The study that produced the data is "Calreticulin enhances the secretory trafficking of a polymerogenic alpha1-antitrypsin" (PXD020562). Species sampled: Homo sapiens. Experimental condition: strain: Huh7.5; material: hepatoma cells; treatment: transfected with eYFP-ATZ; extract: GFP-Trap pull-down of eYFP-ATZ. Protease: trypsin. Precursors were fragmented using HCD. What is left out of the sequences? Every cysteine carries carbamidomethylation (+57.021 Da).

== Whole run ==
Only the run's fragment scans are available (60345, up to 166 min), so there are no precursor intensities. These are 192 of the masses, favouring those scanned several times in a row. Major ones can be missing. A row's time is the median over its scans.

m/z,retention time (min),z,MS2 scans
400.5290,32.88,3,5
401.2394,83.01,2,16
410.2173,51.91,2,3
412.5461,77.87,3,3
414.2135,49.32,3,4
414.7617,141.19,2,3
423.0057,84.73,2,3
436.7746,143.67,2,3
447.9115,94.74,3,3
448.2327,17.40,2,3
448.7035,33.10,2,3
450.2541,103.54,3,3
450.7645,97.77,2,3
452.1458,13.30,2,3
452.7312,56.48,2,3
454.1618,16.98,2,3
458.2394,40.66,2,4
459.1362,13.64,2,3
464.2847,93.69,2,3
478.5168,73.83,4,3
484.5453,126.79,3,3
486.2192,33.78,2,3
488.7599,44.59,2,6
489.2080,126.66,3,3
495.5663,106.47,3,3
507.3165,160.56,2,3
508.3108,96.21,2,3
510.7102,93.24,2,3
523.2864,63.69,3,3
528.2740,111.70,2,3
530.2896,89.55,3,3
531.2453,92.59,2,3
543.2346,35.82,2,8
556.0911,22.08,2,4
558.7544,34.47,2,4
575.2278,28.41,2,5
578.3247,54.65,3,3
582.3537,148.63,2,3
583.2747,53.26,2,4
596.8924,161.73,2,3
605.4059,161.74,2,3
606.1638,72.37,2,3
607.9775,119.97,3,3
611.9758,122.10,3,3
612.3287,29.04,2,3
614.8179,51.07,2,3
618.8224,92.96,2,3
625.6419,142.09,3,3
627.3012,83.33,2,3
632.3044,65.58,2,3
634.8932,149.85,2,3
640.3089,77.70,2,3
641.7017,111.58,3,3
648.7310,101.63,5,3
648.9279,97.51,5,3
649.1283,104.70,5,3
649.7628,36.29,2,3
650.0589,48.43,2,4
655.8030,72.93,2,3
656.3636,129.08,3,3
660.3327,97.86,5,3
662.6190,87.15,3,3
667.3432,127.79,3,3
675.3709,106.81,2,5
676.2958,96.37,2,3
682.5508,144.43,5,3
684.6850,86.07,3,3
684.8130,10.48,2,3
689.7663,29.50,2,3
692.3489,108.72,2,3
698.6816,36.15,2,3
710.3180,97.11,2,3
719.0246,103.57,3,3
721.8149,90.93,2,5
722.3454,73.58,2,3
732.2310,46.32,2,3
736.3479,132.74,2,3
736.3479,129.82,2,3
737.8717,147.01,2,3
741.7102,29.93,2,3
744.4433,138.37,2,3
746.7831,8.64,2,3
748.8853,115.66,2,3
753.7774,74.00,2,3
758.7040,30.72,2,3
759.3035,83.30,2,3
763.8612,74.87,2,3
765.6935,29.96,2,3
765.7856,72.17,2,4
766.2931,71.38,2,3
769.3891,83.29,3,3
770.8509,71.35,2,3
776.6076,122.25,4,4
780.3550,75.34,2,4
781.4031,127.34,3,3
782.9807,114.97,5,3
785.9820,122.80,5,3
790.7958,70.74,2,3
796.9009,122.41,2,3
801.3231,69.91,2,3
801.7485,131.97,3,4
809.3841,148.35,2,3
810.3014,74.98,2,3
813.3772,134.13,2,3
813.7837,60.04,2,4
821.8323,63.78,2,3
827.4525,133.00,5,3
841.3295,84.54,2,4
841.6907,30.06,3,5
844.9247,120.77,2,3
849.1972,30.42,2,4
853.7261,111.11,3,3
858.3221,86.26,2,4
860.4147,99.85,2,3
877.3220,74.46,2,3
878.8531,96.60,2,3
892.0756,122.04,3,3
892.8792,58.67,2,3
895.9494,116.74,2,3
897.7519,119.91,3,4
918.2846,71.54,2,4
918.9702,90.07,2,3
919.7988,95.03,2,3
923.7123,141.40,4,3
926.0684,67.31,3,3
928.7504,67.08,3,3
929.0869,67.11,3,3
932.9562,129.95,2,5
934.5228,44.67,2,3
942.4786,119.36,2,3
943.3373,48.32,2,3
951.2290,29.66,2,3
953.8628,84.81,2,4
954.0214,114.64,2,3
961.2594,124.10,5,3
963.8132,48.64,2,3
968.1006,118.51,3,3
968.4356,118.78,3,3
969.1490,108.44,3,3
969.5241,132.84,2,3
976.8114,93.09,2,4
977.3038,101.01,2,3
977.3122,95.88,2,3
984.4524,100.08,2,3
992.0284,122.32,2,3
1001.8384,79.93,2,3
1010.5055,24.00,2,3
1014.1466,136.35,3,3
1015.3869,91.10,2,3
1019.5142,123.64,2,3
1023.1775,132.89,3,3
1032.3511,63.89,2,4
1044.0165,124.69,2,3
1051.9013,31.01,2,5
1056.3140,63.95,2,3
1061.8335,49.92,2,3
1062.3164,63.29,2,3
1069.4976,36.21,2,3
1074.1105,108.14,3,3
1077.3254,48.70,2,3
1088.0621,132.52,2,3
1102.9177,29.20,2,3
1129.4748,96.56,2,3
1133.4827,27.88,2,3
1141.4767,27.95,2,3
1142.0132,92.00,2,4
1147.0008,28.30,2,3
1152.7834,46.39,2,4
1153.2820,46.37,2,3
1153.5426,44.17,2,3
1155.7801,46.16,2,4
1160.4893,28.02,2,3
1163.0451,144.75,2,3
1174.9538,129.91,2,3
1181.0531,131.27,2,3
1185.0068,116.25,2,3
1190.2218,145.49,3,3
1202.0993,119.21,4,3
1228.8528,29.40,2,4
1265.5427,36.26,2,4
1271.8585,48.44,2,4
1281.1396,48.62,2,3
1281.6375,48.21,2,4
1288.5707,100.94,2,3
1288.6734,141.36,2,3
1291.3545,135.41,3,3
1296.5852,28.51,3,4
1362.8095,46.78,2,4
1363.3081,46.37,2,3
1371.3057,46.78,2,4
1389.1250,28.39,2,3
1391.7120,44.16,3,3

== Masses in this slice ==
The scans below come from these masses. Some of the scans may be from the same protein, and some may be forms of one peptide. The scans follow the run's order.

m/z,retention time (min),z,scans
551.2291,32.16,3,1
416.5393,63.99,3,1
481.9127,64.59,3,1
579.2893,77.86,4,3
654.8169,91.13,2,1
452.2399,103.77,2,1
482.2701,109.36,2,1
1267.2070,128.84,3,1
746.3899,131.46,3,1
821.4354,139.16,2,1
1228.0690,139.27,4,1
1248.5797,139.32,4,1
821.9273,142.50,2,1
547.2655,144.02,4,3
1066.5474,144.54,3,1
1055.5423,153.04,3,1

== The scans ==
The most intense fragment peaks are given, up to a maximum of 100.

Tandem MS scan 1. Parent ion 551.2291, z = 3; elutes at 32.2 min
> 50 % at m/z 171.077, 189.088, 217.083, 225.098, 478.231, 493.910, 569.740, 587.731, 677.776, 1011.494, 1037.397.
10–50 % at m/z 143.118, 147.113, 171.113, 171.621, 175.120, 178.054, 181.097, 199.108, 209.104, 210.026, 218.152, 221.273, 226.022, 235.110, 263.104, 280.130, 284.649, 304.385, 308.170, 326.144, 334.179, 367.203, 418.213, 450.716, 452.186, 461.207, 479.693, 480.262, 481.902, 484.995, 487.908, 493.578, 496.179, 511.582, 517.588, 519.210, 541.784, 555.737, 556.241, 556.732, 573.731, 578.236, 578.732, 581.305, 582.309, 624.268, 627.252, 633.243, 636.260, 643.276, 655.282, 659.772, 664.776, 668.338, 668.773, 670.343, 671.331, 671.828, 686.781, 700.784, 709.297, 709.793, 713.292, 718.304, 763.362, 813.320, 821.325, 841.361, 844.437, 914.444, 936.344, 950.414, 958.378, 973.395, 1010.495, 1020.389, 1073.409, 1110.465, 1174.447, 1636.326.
Interpreted peaks: 189.09 a2 | 217.08 b2 | 263.10 y2-NH3 | 280.13 y2 | 461.21 y4-NH3 | 478.23 y4 | 496.18 HDQD internal | 555.74 y9++ | 587.73 b10++ | 624.27 y10++ | 627.25 b11-H2O++ | 636.26 b11++ | 677.78 b12-H2O++ | 686.78 b12++ | 709.30 y12-H2O++ | 709.79 y12-NH3++ | 713.29 y6-NH3 | 718.30 y12++ | 973.40 y8 | 1037.40 b9 | 1110.47 y9 | 1174.45 b10
Interpretation: TDTSHHDQDHPTFN
Confidence in the match: very strong, 99%
Could also be: none in contention
Source protein: Alpha-1-antitrypsin (SERPINA1, P01009)

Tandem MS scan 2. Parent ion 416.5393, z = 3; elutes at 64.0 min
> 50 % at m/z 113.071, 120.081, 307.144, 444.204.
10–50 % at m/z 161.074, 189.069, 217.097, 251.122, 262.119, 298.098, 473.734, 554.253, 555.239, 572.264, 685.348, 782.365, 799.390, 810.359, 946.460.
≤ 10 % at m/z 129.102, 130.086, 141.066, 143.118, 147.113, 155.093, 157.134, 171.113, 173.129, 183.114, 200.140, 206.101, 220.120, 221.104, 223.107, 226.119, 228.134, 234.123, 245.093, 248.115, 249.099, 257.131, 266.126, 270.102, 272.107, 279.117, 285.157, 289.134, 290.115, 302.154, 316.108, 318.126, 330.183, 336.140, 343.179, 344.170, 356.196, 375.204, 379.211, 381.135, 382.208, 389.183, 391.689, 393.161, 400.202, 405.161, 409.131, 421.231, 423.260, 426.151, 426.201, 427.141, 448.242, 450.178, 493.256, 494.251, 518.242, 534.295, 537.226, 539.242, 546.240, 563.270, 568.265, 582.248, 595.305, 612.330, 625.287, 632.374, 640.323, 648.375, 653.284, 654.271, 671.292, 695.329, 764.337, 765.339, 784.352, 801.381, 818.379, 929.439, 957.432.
Interpreted peaks: 120.08 imm(F) | 129.10 y1-H2O | 130.09 y1-NH3 | 143.12 a2 | 147.11 y1 | 161.07 GM-CO internal | 171.11 b2 | 189.07 GM internal | 200.14 NI-CO internal | 228.13 NI internal | 234.12 FN-CO internal | 251.12 MF-CO internal | 262.12 FN internal | 266.13 QH internal | 270.10 HC-CO internal | 279.12 MF internal | 289.13 y2-H2O | 290.12 y2-NH3 | 298.10 HC internal | 302.15 b3 | 307.14 y2 | 336.14 GMF internal | 343.18 y5++ | 356.20 NIQ internal | 375.20 FNI internal | 379.21 IQH internal | 391.69 y6-NH3++ | 393.16 MFN internal | 400.20 y6++ | 444.20 y3 | 473.73 y7++ | 493.26 NIQH internal | 539.24 IQHC internal | 546.24 b5-NH3 | 554.25 y4-H2O | 555.24 y4-NH3 | 563.27 b5 | 572.26 y4 | 685.35 y5 | 782.37 y6-NH3 | 799.39 y6 | 929.44 y7-NH3 | 946.46 y7
Interpretation: LGMFNIQHCK
Confidence in the match: very strong, 99%
Could also be: none in contention
Source protein: Alpha-1-antitrypsin (SERPINA1, P01009)

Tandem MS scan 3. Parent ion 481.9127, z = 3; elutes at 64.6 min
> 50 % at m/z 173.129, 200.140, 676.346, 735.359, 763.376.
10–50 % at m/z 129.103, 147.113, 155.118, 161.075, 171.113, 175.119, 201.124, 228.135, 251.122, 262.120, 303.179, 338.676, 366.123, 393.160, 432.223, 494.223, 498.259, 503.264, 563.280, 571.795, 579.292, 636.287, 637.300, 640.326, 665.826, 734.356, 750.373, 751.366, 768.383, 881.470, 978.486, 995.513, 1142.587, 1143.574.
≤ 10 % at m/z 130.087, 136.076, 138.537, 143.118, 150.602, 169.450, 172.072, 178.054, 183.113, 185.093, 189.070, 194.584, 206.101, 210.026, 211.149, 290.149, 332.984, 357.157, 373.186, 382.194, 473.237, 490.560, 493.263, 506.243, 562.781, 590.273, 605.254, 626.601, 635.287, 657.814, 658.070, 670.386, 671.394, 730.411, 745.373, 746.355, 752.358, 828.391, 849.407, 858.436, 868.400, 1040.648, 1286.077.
Compared with scan 2, the neutral mass is about 196.12 Da heavier. The peaks in common include that scan's b2 and y1. Shifted by that mass: scan 2's y2 to 503.26 (y3 here), y3 to 640.33 (y4 here), y4 to 768.38 (y5 here), y5 to 881.47 (y6 here), y6 to 995.51 (y7 here).
Interpreted peaks: 129.10 y1-H2O | 130.09 y1-NH3 | 143.12 a2 | 147.11 y1 | 171.11 b2 | 393.16 MFN internal | 498.26 y7++ | 503.26 y3 | 506.24 MFNI internal | 563.28 y8-NH3++ | 571.80 y8++ | 640.33 y4 | 665.83 y10++ | 676.35 b6 | 751.37 y5-NH3 | 768.38 y5 | 881.47 y6 | 978.49 y7-NH3 | 995.51 y7 | 1142.59 y8
Interpretation: LGMFNIQHCK[+68.0262]K
Confidence in the match: strong, 90%
Could also be: none in contention
Source protein: Alpha-1-antitrypsin (SERPINA1, P01009)

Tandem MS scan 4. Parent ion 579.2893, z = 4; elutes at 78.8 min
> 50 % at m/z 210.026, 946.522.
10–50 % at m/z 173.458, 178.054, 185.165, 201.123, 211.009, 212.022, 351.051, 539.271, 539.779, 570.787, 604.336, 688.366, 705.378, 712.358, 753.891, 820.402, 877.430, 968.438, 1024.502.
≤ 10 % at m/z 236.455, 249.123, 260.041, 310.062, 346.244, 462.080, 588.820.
Interpreted peaks: 346.24 y3 | 539.27 b9++ | 604.34 y5 | 705.38 y6 | 820.40 y7 | 877.43 y8 | 1024.50 y9
Interpretation: KLYHSEAFTVNFGDTEEAKK
Confidence in the match: strong, 90%
Could also be: none in contention
Source protein: Alpha-1-antitrypsin (SERPINA1, P01009)

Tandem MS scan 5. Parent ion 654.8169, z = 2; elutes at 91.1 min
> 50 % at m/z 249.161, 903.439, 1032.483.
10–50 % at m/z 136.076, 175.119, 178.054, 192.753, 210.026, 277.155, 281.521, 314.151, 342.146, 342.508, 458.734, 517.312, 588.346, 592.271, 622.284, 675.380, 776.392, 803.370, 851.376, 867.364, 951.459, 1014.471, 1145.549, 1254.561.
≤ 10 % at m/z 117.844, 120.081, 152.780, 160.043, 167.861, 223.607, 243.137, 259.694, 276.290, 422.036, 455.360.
Interpreted peaks: 136.08 imm(Y) | 175.12 y1 | 249.16 a2 | 277.16 b2 | 1014.47 y9-H2O | 1032.48 y9 | 1145.55 y10
Interpretation: YIMSDLGPQER
Confidence in the match: strong, 90%
Could also be: none in contention
Source protein: Teashirt homolog 1 (TSHZ1, Q6ZSZ6)

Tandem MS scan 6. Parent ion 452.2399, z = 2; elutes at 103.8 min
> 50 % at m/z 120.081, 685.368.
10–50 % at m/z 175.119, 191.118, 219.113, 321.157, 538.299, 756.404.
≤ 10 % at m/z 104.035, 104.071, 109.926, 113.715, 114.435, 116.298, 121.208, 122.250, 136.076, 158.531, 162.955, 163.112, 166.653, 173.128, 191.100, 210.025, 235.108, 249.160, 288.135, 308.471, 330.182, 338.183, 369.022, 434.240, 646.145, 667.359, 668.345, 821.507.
Interpreted peaks: 120.08 imm(F) | 136.08 imm(Y) | 175.12 y1 | 191.12 a2 | 219.11 b2 | 235.11 FS internal | 321.16 y2-NH3 | 338.18 y2 | 434.24 y3-NH3 | 538.30 y4 | 667.36 y5-H2O | 668.35 y5-NH3 | 685.37 y5 | 756.40 y6
Interpretation: FAFSLYR
Confidence in the match: very strong, 99%
Could also be: none in contention
Source protein: Alpha-1-antitrypsin (SERPINA1, P01009)

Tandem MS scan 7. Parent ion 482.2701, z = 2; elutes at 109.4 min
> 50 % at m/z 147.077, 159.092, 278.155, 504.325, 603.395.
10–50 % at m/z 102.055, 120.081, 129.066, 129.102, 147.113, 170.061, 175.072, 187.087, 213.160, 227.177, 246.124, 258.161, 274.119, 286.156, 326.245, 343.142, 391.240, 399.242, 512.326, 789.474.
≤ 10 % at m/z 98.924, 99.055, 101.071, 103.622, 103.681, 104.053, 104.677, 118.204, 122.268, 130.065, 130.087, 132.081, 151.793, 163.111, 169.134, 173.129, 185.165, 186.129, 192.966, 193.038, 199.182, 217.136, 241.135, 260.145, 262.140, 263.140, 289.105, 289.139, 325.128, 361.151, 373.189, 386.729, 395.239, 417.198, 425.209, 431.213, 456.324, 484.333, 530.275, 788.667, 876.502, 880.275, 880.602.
Interpreted peaks: 104.05 imm(M) | 129.10 y1-H2O | 130.09 y1-NH3 | 147.08 a2 | 147.11 y1 | 159.09 imm(W) | 175.07 b2 | 185.17 VL-CO internal | 199.18 LL-CO internal | 213.16 VL internal | 227.18 LL internal | 246.12 SW-CO internal | 258.16 WV-CO internal | 260.15 y2-H2O | 274.12 SW internal | 278.16 y2 | 286.16 WV internal | 326.25 VLL internal | 343.14 b3-H2O | 361.15 b3 | 373.19 SWV internal | 386.73 y6-NH3++ | 391.24 y3 | 395.24 y6++ | 399.24 WVL internal | 504.33 y4 | 512.33 WVLL internal | 603.40 y5 | 789.47 y6 | 876.50 y7
Interpretation: SSWVLLMK
Confidence in the match: very strong, 99%
Could also be: none in contention
Source protein: Alpha-1-antitrypsin (SERPINA1, P01009)

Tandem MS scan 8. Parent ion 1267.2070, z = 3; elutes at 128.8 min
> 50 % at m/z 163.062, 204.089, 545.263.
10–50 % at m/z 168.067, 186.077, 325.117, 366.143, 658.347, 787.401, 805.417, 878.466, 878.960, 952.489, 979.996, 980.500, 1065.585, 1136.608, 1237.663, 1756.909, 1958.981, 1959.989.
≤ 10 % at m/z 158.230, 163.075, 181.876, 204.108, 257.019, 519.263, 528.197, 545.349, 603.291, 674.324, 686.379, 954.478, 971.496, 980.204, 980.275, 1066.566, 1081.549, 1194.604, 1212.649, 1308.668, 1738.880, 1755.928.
Interpreted peaks: 168.07 oxonium HexNAc-2H2O | 186.08 oxonium HexNAc-H2O | 204.09 oxonium HexNAc | 366.14 oxonium HexHexNAc | 519.26 b5 | 528.20 oxonium Hex2HexNAc | 545.26 y5 | 658.35 y6 | 674.32 b7-NH3 | 787.40 b8-NH3 | 805.42 y7 | 878.47 Y0++ | 878.96 Y0++ iso1 | 952.49 y8 | 980.00 Y1++ | 980.50 Y1++ iso1 | 1081.55 b10-NH3 | 1136.61 y10 | 1237.66 y11 | 1755.93 Y0 | 1958.98 Y1 | 1959.99 Y1 iso1
Interpretation: YLGNATAIFFLPDEGK plus an N-glycan near 2044 Da; its composition is open
Confidence in the match: strong, 90%
Could also be: none in contention
Source protein: Alpha-1-antitrypsin (SERPINA1, P01009)

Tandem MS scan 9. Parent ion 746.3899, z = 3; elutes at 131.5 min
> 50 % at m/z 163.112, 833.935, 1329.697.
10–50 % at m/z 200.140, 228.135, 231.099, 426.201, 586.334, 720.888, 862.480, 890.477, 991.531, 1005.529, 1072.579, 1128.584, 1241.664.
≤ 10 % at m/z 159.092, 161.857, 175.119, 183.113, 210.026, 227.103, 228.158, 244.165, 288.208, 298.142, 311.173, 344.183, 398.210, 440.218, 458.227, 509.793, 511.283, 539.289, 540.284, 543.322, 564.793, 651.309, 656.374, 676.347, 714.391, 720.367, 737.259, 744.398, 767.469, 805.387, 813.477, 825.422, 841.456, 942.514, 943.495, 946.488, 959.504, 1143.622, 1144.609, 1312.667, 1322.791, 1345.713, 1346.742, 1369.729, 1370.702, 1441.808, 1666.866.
Interpreted peaks: 175.12 y1 | 200.14 a2 | 227.10 PE internal | 228.14 b2 | 231.10 TE internal | 288.21 y2 | 298.14 PEA internal | 311.17 b3-H2O | 344.18 LTE internal | 426.20 PEAQ internal | 440.22 b4-H2O | 458.23 b4 | 539.29 PEAQI internal | 564.79 y9++ | 676.35 PEAQIH internal | 720.89 y12++ | 825.42 y14-NH3++ | 833.94 y14++ | 862.48 y7 | 890.48 y15++ | 946.49 y16-NH3++ | 991.53 y8 | 1005.53 y17++ | 1128.58 y9 | 1241.66 y10 | 1369.73 y11 | 1666.87 y14
Interpretation: NLTEIPEAQIHEGFQELLR
Confidence in the match: very strong, 99%
Could also be: none in contention
Source protein: Alpha-1-antitrypsin (SERPINA1, P01009)

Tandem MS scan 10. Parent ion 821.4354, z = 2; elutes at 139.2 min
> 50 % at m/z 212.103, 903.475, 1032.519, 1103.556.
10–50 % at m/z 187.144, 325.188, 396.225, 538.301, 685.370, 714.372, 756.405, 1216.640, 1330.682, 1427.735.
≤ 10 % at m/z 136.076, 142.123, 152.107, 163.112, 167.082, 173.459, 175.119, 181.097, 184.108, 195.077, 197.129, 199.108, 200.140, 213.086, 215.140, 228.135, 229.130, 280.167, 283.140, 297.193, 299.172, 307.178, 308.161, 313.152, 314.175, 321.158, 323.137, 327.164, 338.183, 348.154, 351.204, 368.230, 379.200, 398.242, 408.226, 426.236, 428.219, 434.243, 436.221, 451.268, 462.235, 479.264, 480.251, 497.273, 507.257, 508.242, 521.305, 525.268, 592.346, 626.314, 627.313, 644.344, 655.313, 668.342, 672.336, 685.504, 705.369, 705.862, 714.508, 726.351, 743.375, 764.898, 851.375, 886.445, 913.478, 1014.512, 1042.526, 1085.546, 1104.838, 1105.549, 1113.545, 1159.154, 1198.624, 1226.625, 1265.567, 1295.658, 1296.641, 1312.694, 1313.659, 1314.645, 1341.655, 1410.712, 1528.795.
Relative to scan 6, the neutral mass is about 738.39 Da heavier. The peaks in common include that scan's y1, y2, y4, y5 and y6.
Interpreted peaks: 136.08 imm(Y) | 175.12 y1 | 181.10 TP-H2O internal | 184.11 PN-CO internal | 187.14 a2 | 197.13 b2-H2O | 199.11 TP internal | 200.14 NL-CO internal | 212.10 PN internal | 215.14 b2 | 228.14 NL internal | 299.17 NLA internal | 313.15 TPN internal | 314.18 LAE internal | 321.16 y2-NH3 | 325.19 PNL internal | 338.18 y2 | 348.15 AEF internal | 396.23 PNLA internal | 398.24 a4 | 408.23 b4-H2O | 426.24 b4 | 428.22 NLAE internal | 434.24 y3-NH3 | 451.27 y3 | 521.31 b5-H2O | 525.27 PNLAE internal | 538.30 y4 | 592.35 b6-H2O | 668.34 y5-NH3 | 672.34 PNLAEF internal | 685.37 y5 | 705.37 y12-H2O++ | 705.86 y12-NH3++ | 714.37 y12++ | 756.41 y6 | 764.90 y13++ | 886.45 y7-NH3 | 903.48 y7 | 1014.51 y8-H2O | 1032.52 y8 | 1085.55 y9-H2O | 1103.56 y9 | 1198.62 y10-H2O | 1216.64 y10 | 1313.66 y11-NH3 | 1330.68 y11 | 1410.71 y12-NH3 | 1427.74 y12 | 1528.80 y13
Interpretation: ITPNLAEFAFSLYR
Confidence in the match: very strong, 99%
Could also be: none in contention
Source protein: Alpha-1-antitrypsin (SERPINA1, P01009)

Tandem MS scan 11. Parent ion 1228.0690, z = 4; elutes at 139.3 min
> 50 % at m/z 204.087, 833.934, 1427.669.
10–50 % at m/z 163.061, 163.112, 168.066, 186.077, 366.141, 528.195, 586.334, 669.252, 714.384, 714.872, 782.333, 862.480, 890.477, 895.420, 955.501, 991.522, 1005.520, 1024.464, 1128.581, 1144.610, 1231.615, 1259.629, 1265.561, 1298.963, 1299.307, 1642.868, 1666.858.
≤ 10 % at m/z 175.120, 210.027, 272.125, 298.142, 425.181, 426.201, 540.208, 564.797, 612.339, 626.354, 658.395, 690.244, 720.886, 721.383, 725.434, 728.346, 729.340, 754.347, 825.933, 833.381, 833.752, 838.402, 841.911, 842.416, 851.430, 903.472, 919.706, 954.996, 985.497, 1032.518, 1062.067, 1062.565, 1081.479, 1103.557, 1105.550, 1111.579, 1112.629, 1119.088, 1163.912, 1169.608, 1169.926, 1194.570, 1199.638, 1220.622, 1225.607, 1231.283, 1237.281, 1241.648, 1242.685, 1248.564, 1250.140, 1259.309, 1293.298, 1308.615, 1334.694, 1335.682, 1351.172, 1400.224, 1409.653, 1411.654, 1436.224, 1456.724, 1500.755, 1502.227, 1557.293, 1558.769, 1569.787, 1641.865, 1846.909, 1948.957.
Interpreted peaks: 168.07 oxonium HexNAc-2H2O | 175.12 y1 | 186.08 oxonium HexNAc-H2O | 204.09 oxonium HexNAc | 298.14 PEA internal | 366.14 oxonium HexHexNAc | 425.18 b4 | 426.20 PEAQ internal | 528.20 oxonium Hex2HexNAc | 540.21 b5 | 564.80 y9++ | 612.34 y10-H2O++ | 658.40 y5 | 669.25 b6 | 720.89 y12++ | 721.38 y12++ iso1 | 728.35 b13++ | 782.33 b7 | 833.93 y14++ | 841.91 b15++ | 842.42 b15++ iso1 | 862.48 y7 | 890.48 y15++ | 895.42 b8 | 955.00 y16++ | 955.50 y16++ iso1 | 991.52 y8 | 1005.52 y17++ | 1024.46 b9 | 1062.07 y18++ | 1062.57 y18++ iso1 | 1081.48 b10 | 1119.09 y19++ | 1128.58 y9 | 1194.57 b11 | 1231.28 Y0+++ | 1231.62 Y0+++ iso1 | 1298.96 Y1+++ | 1299.31 Y1+++ iso1 | 1308.62 b12 | 1334.69 y23++ | 1351.17 b24++ | 1666.86 y14
Interpretation: ADTHDEILEGLNFN[+1216.4229]LTEIPEAQIHEGFQELLR via the M+1 peak
Confidence in the match: strong, 90%
Could also be: none in contention
Source protein: Alpha-1-antitrypsin (SERPINA1, P01009)

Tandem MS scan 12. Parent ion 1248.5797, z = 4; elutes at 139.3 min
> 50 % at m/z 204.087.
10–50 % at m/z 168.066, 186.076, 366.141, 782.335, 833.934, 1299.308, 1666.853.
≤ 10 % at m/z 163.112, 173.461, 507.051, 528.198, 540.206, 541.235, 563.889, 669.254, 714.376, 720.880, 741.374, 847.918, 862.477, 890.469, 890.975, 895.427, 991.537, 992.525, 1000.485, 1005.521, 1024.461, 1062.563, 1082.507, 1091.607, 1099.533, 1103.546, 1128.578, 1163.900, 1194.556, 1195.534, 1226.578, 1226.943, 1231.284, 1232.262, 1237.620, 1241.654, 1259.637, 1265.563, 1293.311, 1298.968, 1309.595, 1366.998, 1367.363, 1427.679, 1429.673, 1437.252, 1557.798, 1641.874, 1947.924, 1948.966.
Interpreted peaks: 168.07 oxonium HexNAc-2H2O | 186.08 oxonium HexNAc-H2O | 204.09 oxonium HexNAc | 366.14 oxonium HexHexNAc | 528.20 oxonium Hex2HexNAc | 540.21 b5 | 541.24 b10++ | 669.25 b6 | 720.88 y12++ | 782.34 b7 | 833.93 y14++ | 862.48 y7 | 890.47 y15++ | 890.98 y15++ iso1 | 895.43 b8 | 991.54 y8 | 1005.52 y17++ | 1024.46 b9 | 1128.58 y9 | 1194.56 b11 | 1231.28 Y0+++ | 1241.65 y10 | 1298.97 Y1+++ | 1299.31 Y1+++ iso1 | 1666.85 y14 | 1947.92 Y1++
Interpretation: ADTHDEILEGLNFN[+1298.4760]LTEIPEAQIHEGFQELLR via the M+1 peak
Confidence in the match: strong, 90%
Could also be: none in contention
Source protein: Alpha-1-antitrypsin (SERPINA1, P01009)

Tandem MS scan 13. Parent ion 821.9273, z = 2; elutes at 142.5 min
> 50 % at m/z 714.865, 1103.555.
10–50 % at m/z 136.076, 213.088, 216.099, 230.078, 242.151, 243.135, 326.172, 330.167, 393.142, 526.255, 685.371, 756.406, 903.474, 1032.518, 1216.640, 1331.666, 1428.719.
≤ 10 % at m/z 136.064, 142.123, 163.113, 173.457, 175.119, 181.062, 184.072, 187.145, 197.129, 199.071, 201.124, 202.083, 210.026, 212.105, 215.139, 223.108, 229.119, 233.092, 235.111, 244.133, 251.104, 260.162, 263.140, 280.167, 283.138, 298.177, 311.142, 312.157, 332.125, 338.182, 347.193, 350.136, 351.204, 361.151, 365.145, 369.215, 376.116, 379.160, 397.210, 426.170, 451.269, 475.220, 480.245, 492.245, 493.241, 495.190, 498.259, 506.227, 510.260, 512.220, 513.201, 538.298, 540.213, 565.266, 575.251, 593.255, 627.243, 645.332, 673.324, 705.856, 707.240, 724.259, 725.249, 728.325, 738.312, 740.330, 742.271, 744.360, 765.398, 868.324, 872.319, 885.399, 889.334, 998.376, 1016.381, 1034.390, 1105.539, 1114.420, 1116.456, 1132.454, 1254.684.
Compared with scan 10, this peptide measures about 0.98 Da heavier. The peaks in common include that scan's y3, y4, y5, y6, y7, y8, y9 and y10. Moved by the same mass, divided by the ion's charge: that scan's y11 to 1331.67, y12 to 1428.72, y12++ to 714.87.
Interpreted peaks: 136.08 imm(Y) | 175.12 y1 | 187.15 a2 | 197.13 b2-H2O | 201.12 SL internal | 213.09 PN[+0.9840] internal | 215.14 b2 | 229.12 N[+0.9840]L internal | 235.11 FS internal | 326.17 PN[+0.9840]L internal | 338.18 y2 | 397.21 PN[+0.9840]LA internal | 451.27 y3 | 526.26 PN[+0.9840]LAE internal | 538.30 y4 | 673.32 PN[+0.9840]LAEF internal | 685.37 y5 | 705.86 y12-H2O++ | 714.87 y12++ | 756.41 y6 | 903.47 y7 | 1032.52 y8 | 1103.56 y9 | 1216.64 y10 | 1331.67 y11 | 1428.72 y12
Interpretation: ITPN[+0.9840]LAEFAFSLYR
Confidence in the match: very strong, 99%
Could also be: none in contention
Source protein: Alpha-1-antitrypsin (SERPINA1, P01009)

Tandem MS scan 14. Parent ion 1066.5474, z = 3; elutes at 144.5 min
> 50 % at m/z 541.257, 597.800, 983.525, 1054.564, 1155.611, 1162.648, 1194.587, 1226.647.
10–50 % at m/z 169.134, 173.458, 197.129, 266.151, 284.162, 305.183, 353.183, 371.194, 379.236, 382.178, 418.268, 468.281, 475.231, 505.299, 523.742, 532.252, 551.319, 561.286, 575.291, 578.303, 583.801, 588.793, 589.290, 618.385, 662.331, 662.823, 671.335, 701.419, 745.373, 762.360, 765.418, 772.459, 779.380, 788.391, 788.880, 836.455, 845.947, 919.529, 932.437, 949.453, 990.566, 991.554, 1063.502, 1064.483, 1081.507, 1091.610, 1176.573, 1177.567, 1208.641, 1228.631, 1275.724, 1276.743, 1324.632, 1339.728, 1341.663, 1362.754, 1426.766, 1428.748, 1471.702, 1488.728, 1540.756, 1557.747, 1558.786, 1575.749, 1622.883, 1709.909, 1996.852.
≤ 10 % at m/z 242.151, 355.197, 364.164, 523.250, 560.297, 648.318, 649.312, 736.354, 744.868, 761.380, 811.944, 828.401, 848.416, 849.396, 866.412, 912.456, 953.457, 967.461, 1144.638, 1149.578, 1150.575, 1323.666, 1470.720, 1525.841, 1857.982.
Interpreted peaks: 169.13 PV-CO internal | 197.13 PV internal | 242.15 b2 | 266.15 SPV-H2O internal | 284.16 SPV internal | 305.18 y3 | 364.16 FFS-H2O internal | 371.19 SPVS internal | 382.18 FFS internal | 418.27 y4 | 468.28 PVSIA internal | 475.23 b9-H2O++ | 505.30 y5 | 532.25 b10-H2O++ | 541.26 b10++ | 560.30 b5-H2O | 561.29 b5-NH3 | 578.30 b5 | 588.79 b11-H2O++ | 589.29 b11-NH3++ | 597.80 b11++ | 618.39 y6 | 648.32 b6-NH3 | 662.33 b12-H2O++ | 662.82 b12-NH3++ | 671.34 b12++ | 701.42 y7-CH4SO | 736.35 b13-NH3++ | 744.87 b13++ | 745.37 b13++ iso1 | 761.38 b7-H2O | 762.36 b7-NH3 | 765.42 y7 | 772.46 y8-CH4SO | 779.38 b7 | 788.39 b14++ | 811.94 y16++ | 828.40 b15-NH3++ | 836.46 y8 | 849.40 b8-NH3 | 866.41 b8 | 919.53 y9-CH4SO | 949.45 b9-H2O | 967.46 b9 | 983.53 y9 | 990.57 y10-CH4SO | 1054.56 y10 | 1063.50 b10-H2O | 1064.48 b10-NH3 | 1081.51 b10 | 1091.61 y11-CH4SO | 1155.61 y11 | 1162.65 y12-CH4SO | 1176.57 b11-H2O | 1177.57 b11-NH3 | 1194.59 b11 | 1208.64 y12-H2O | 1226.65 y12 | 1323.67 b12-H2O | 1324.63 b12-NH3 | 1339.73 y13 | 1341.66 b12 | 1426.77 y14 | 1470.72 b13-H2O | 1471.70 b13-NH3 | 1488.73 b13 | 1525.84 y15 | 1557.75 b14-H2O | 1575.75 b14 | 1622.88 y16 | 1709.91 y17
Interpretation: QLAHQSNSTNIFFSPVSIATAFAM[+15.9949]LSLGTK
Confidence in the match: very strong, 99%
Could also be: none in contention
Source protein: Alpha-1-antitrypsin (SERPINA1, P01009)

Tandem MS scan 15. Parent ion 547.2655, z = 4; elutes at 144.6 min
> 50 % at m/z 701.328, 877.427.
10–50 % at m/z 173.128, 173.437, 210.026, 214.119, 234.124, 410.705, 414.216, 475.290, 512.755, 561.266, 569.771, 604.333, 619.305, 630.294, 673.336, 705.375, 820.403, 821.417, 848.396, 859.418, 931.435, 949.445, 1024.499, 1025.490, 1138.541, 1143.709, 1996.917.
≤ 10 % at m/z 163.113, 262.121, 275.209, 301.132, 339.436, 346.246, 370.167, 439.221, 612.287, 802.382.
Compared with scan 4, the neutral mass is about 128.10 Da lighter. Recurring here: scan 4's y3, y5, y6, y7, y8 and y9.
Interpreted peaks: 214.12 VN internal | 234.12 NF-CO internal | 262.12 NF internal | 275.21 y2 | 301.13 YH internal | 346.25 y3 | 410.71 y7++ | 414.22 b3 | 439.22 y8++ | 475.29 y4 | 512.76 y9++ | 561.27 y10-NH3++ | 569.77 y10++ | 604.33 y5 | 612.29 b5-H2O | 619.31 y11++ | 630.29 b5 | 673.34 a6 | 701.33 b6 | 705.38 y6 | 820.40 y7 | 848.40 b7 | 859.42 y8-H2O | 877.43 y8 | 931.44 b8-H2O | 949.45 b8 | 1024.50 y9 | 1138.54 y10
Interpretation: LYHSEAFTVNFGDTEEAKK
Confidence in the match: very strong, 99%
Could also be: none in contention
Source protein: Alpha-1-antitrypsin (SERPINA1, P01009)

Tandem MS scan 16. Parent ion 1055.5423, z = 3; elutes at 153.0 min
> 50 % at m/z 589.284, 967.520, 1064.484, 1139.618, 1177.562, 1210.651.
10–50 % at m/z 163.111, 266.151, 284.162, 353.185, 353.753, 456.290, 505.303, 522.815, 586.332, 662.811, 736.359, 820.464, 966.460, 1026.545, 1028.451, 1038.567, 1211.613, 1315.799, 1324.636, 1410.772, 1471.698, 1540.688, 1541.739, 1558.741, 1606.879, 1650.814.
Interpreted peaks: 266.15 SPV-H2O internal | 284.16 SPV internal | 505.30 y5 | 589.28 b11++ | 662.81 b12++ | 736.36 b13++ | 820.46 y8 | 967.52 y9 | 1038.57 y10 | 1064.48 b10 | 1139.62 y11 | 1177.56 b11 | 1210.65 y12 | 1324.64 b12 | 1410.77 y14 | 1471.70 b13 | 1558.74 b14 | 1606.88 y16
Interpretation: [-17.0265]-QLAHQSNSTNIFFSPVSIATAFAMLSLGTK
Confidence in the match: strong, 90%
Could also be: none in contention
Source protein: Alpha-1-antitrypsin (SERPINA1, P01009)

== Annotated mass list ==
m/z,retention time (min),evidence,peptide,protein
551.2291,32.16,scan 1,TDTSHHDQDHPTFN,SERPINA1
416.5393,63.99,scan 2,LGMFNIQHCK,SERPINA1
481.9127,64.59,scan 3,LGMFNIQHCK[+68.0262]K,SERPINA1
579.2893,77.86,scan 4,KLYHSEAFTVNFGDTEEAKK,SERPINA1
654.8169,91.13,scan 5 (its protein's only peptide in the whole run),YIMSDLGPQER,TSHZ1 (rests on one peptide)
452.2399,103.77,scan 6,FAFSLYR,SERPINA1
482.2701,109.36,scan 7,SSWVLLMK,SERPINA1
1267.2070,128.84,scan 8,"YLGNATAIFFLPDEGK with an N-glycan of about 2044 Da, composition not settled",SERPINA1
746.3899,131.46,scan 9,NLTEIPEAQIHEGFQELLR,SERPINA1
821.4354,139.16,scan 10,ITPNLAEFAFSLYR,SERPINA1
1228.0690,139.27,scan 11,ADTHDEILEGLNFN[+1216.4229]LTEIPEAQIHEGFQELLR via the M+1 peak,SERPINA1
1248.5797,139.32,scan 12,ADTHDEILEGLNFN[+1298.4760]LTEIPEAQIHEGFQELLR via the M+1 peak,SERPINA1
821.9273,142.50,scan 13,ITPN[+0.9840]LAEFAFSLYR,SERPINA1
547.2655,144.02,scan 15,LYHSEAFTVNFGDTEEAKK,SERPINA1
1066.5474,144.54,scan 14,QLAHQSNSTNIFFSPVSIATAFAM[+15.9949]LSLGTK,SERPINA1
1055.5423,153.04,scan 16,[-17.0265]-QLAHQSNSTNIFFSPVSIATAFAMLSLGTK,SERPINA1

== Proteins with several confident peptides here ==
- Scans 1, 2, 3, 4, 6, 7, 8, 9, 10, 11, 12, 13, 14, 15 and 16: 12 peptides of Alpha-1-antitrypsin (SERPINA1, P01009). These scans cover residues 35-48, 50-125, 160-179, 248-258 and 260-283 of its 418 residues.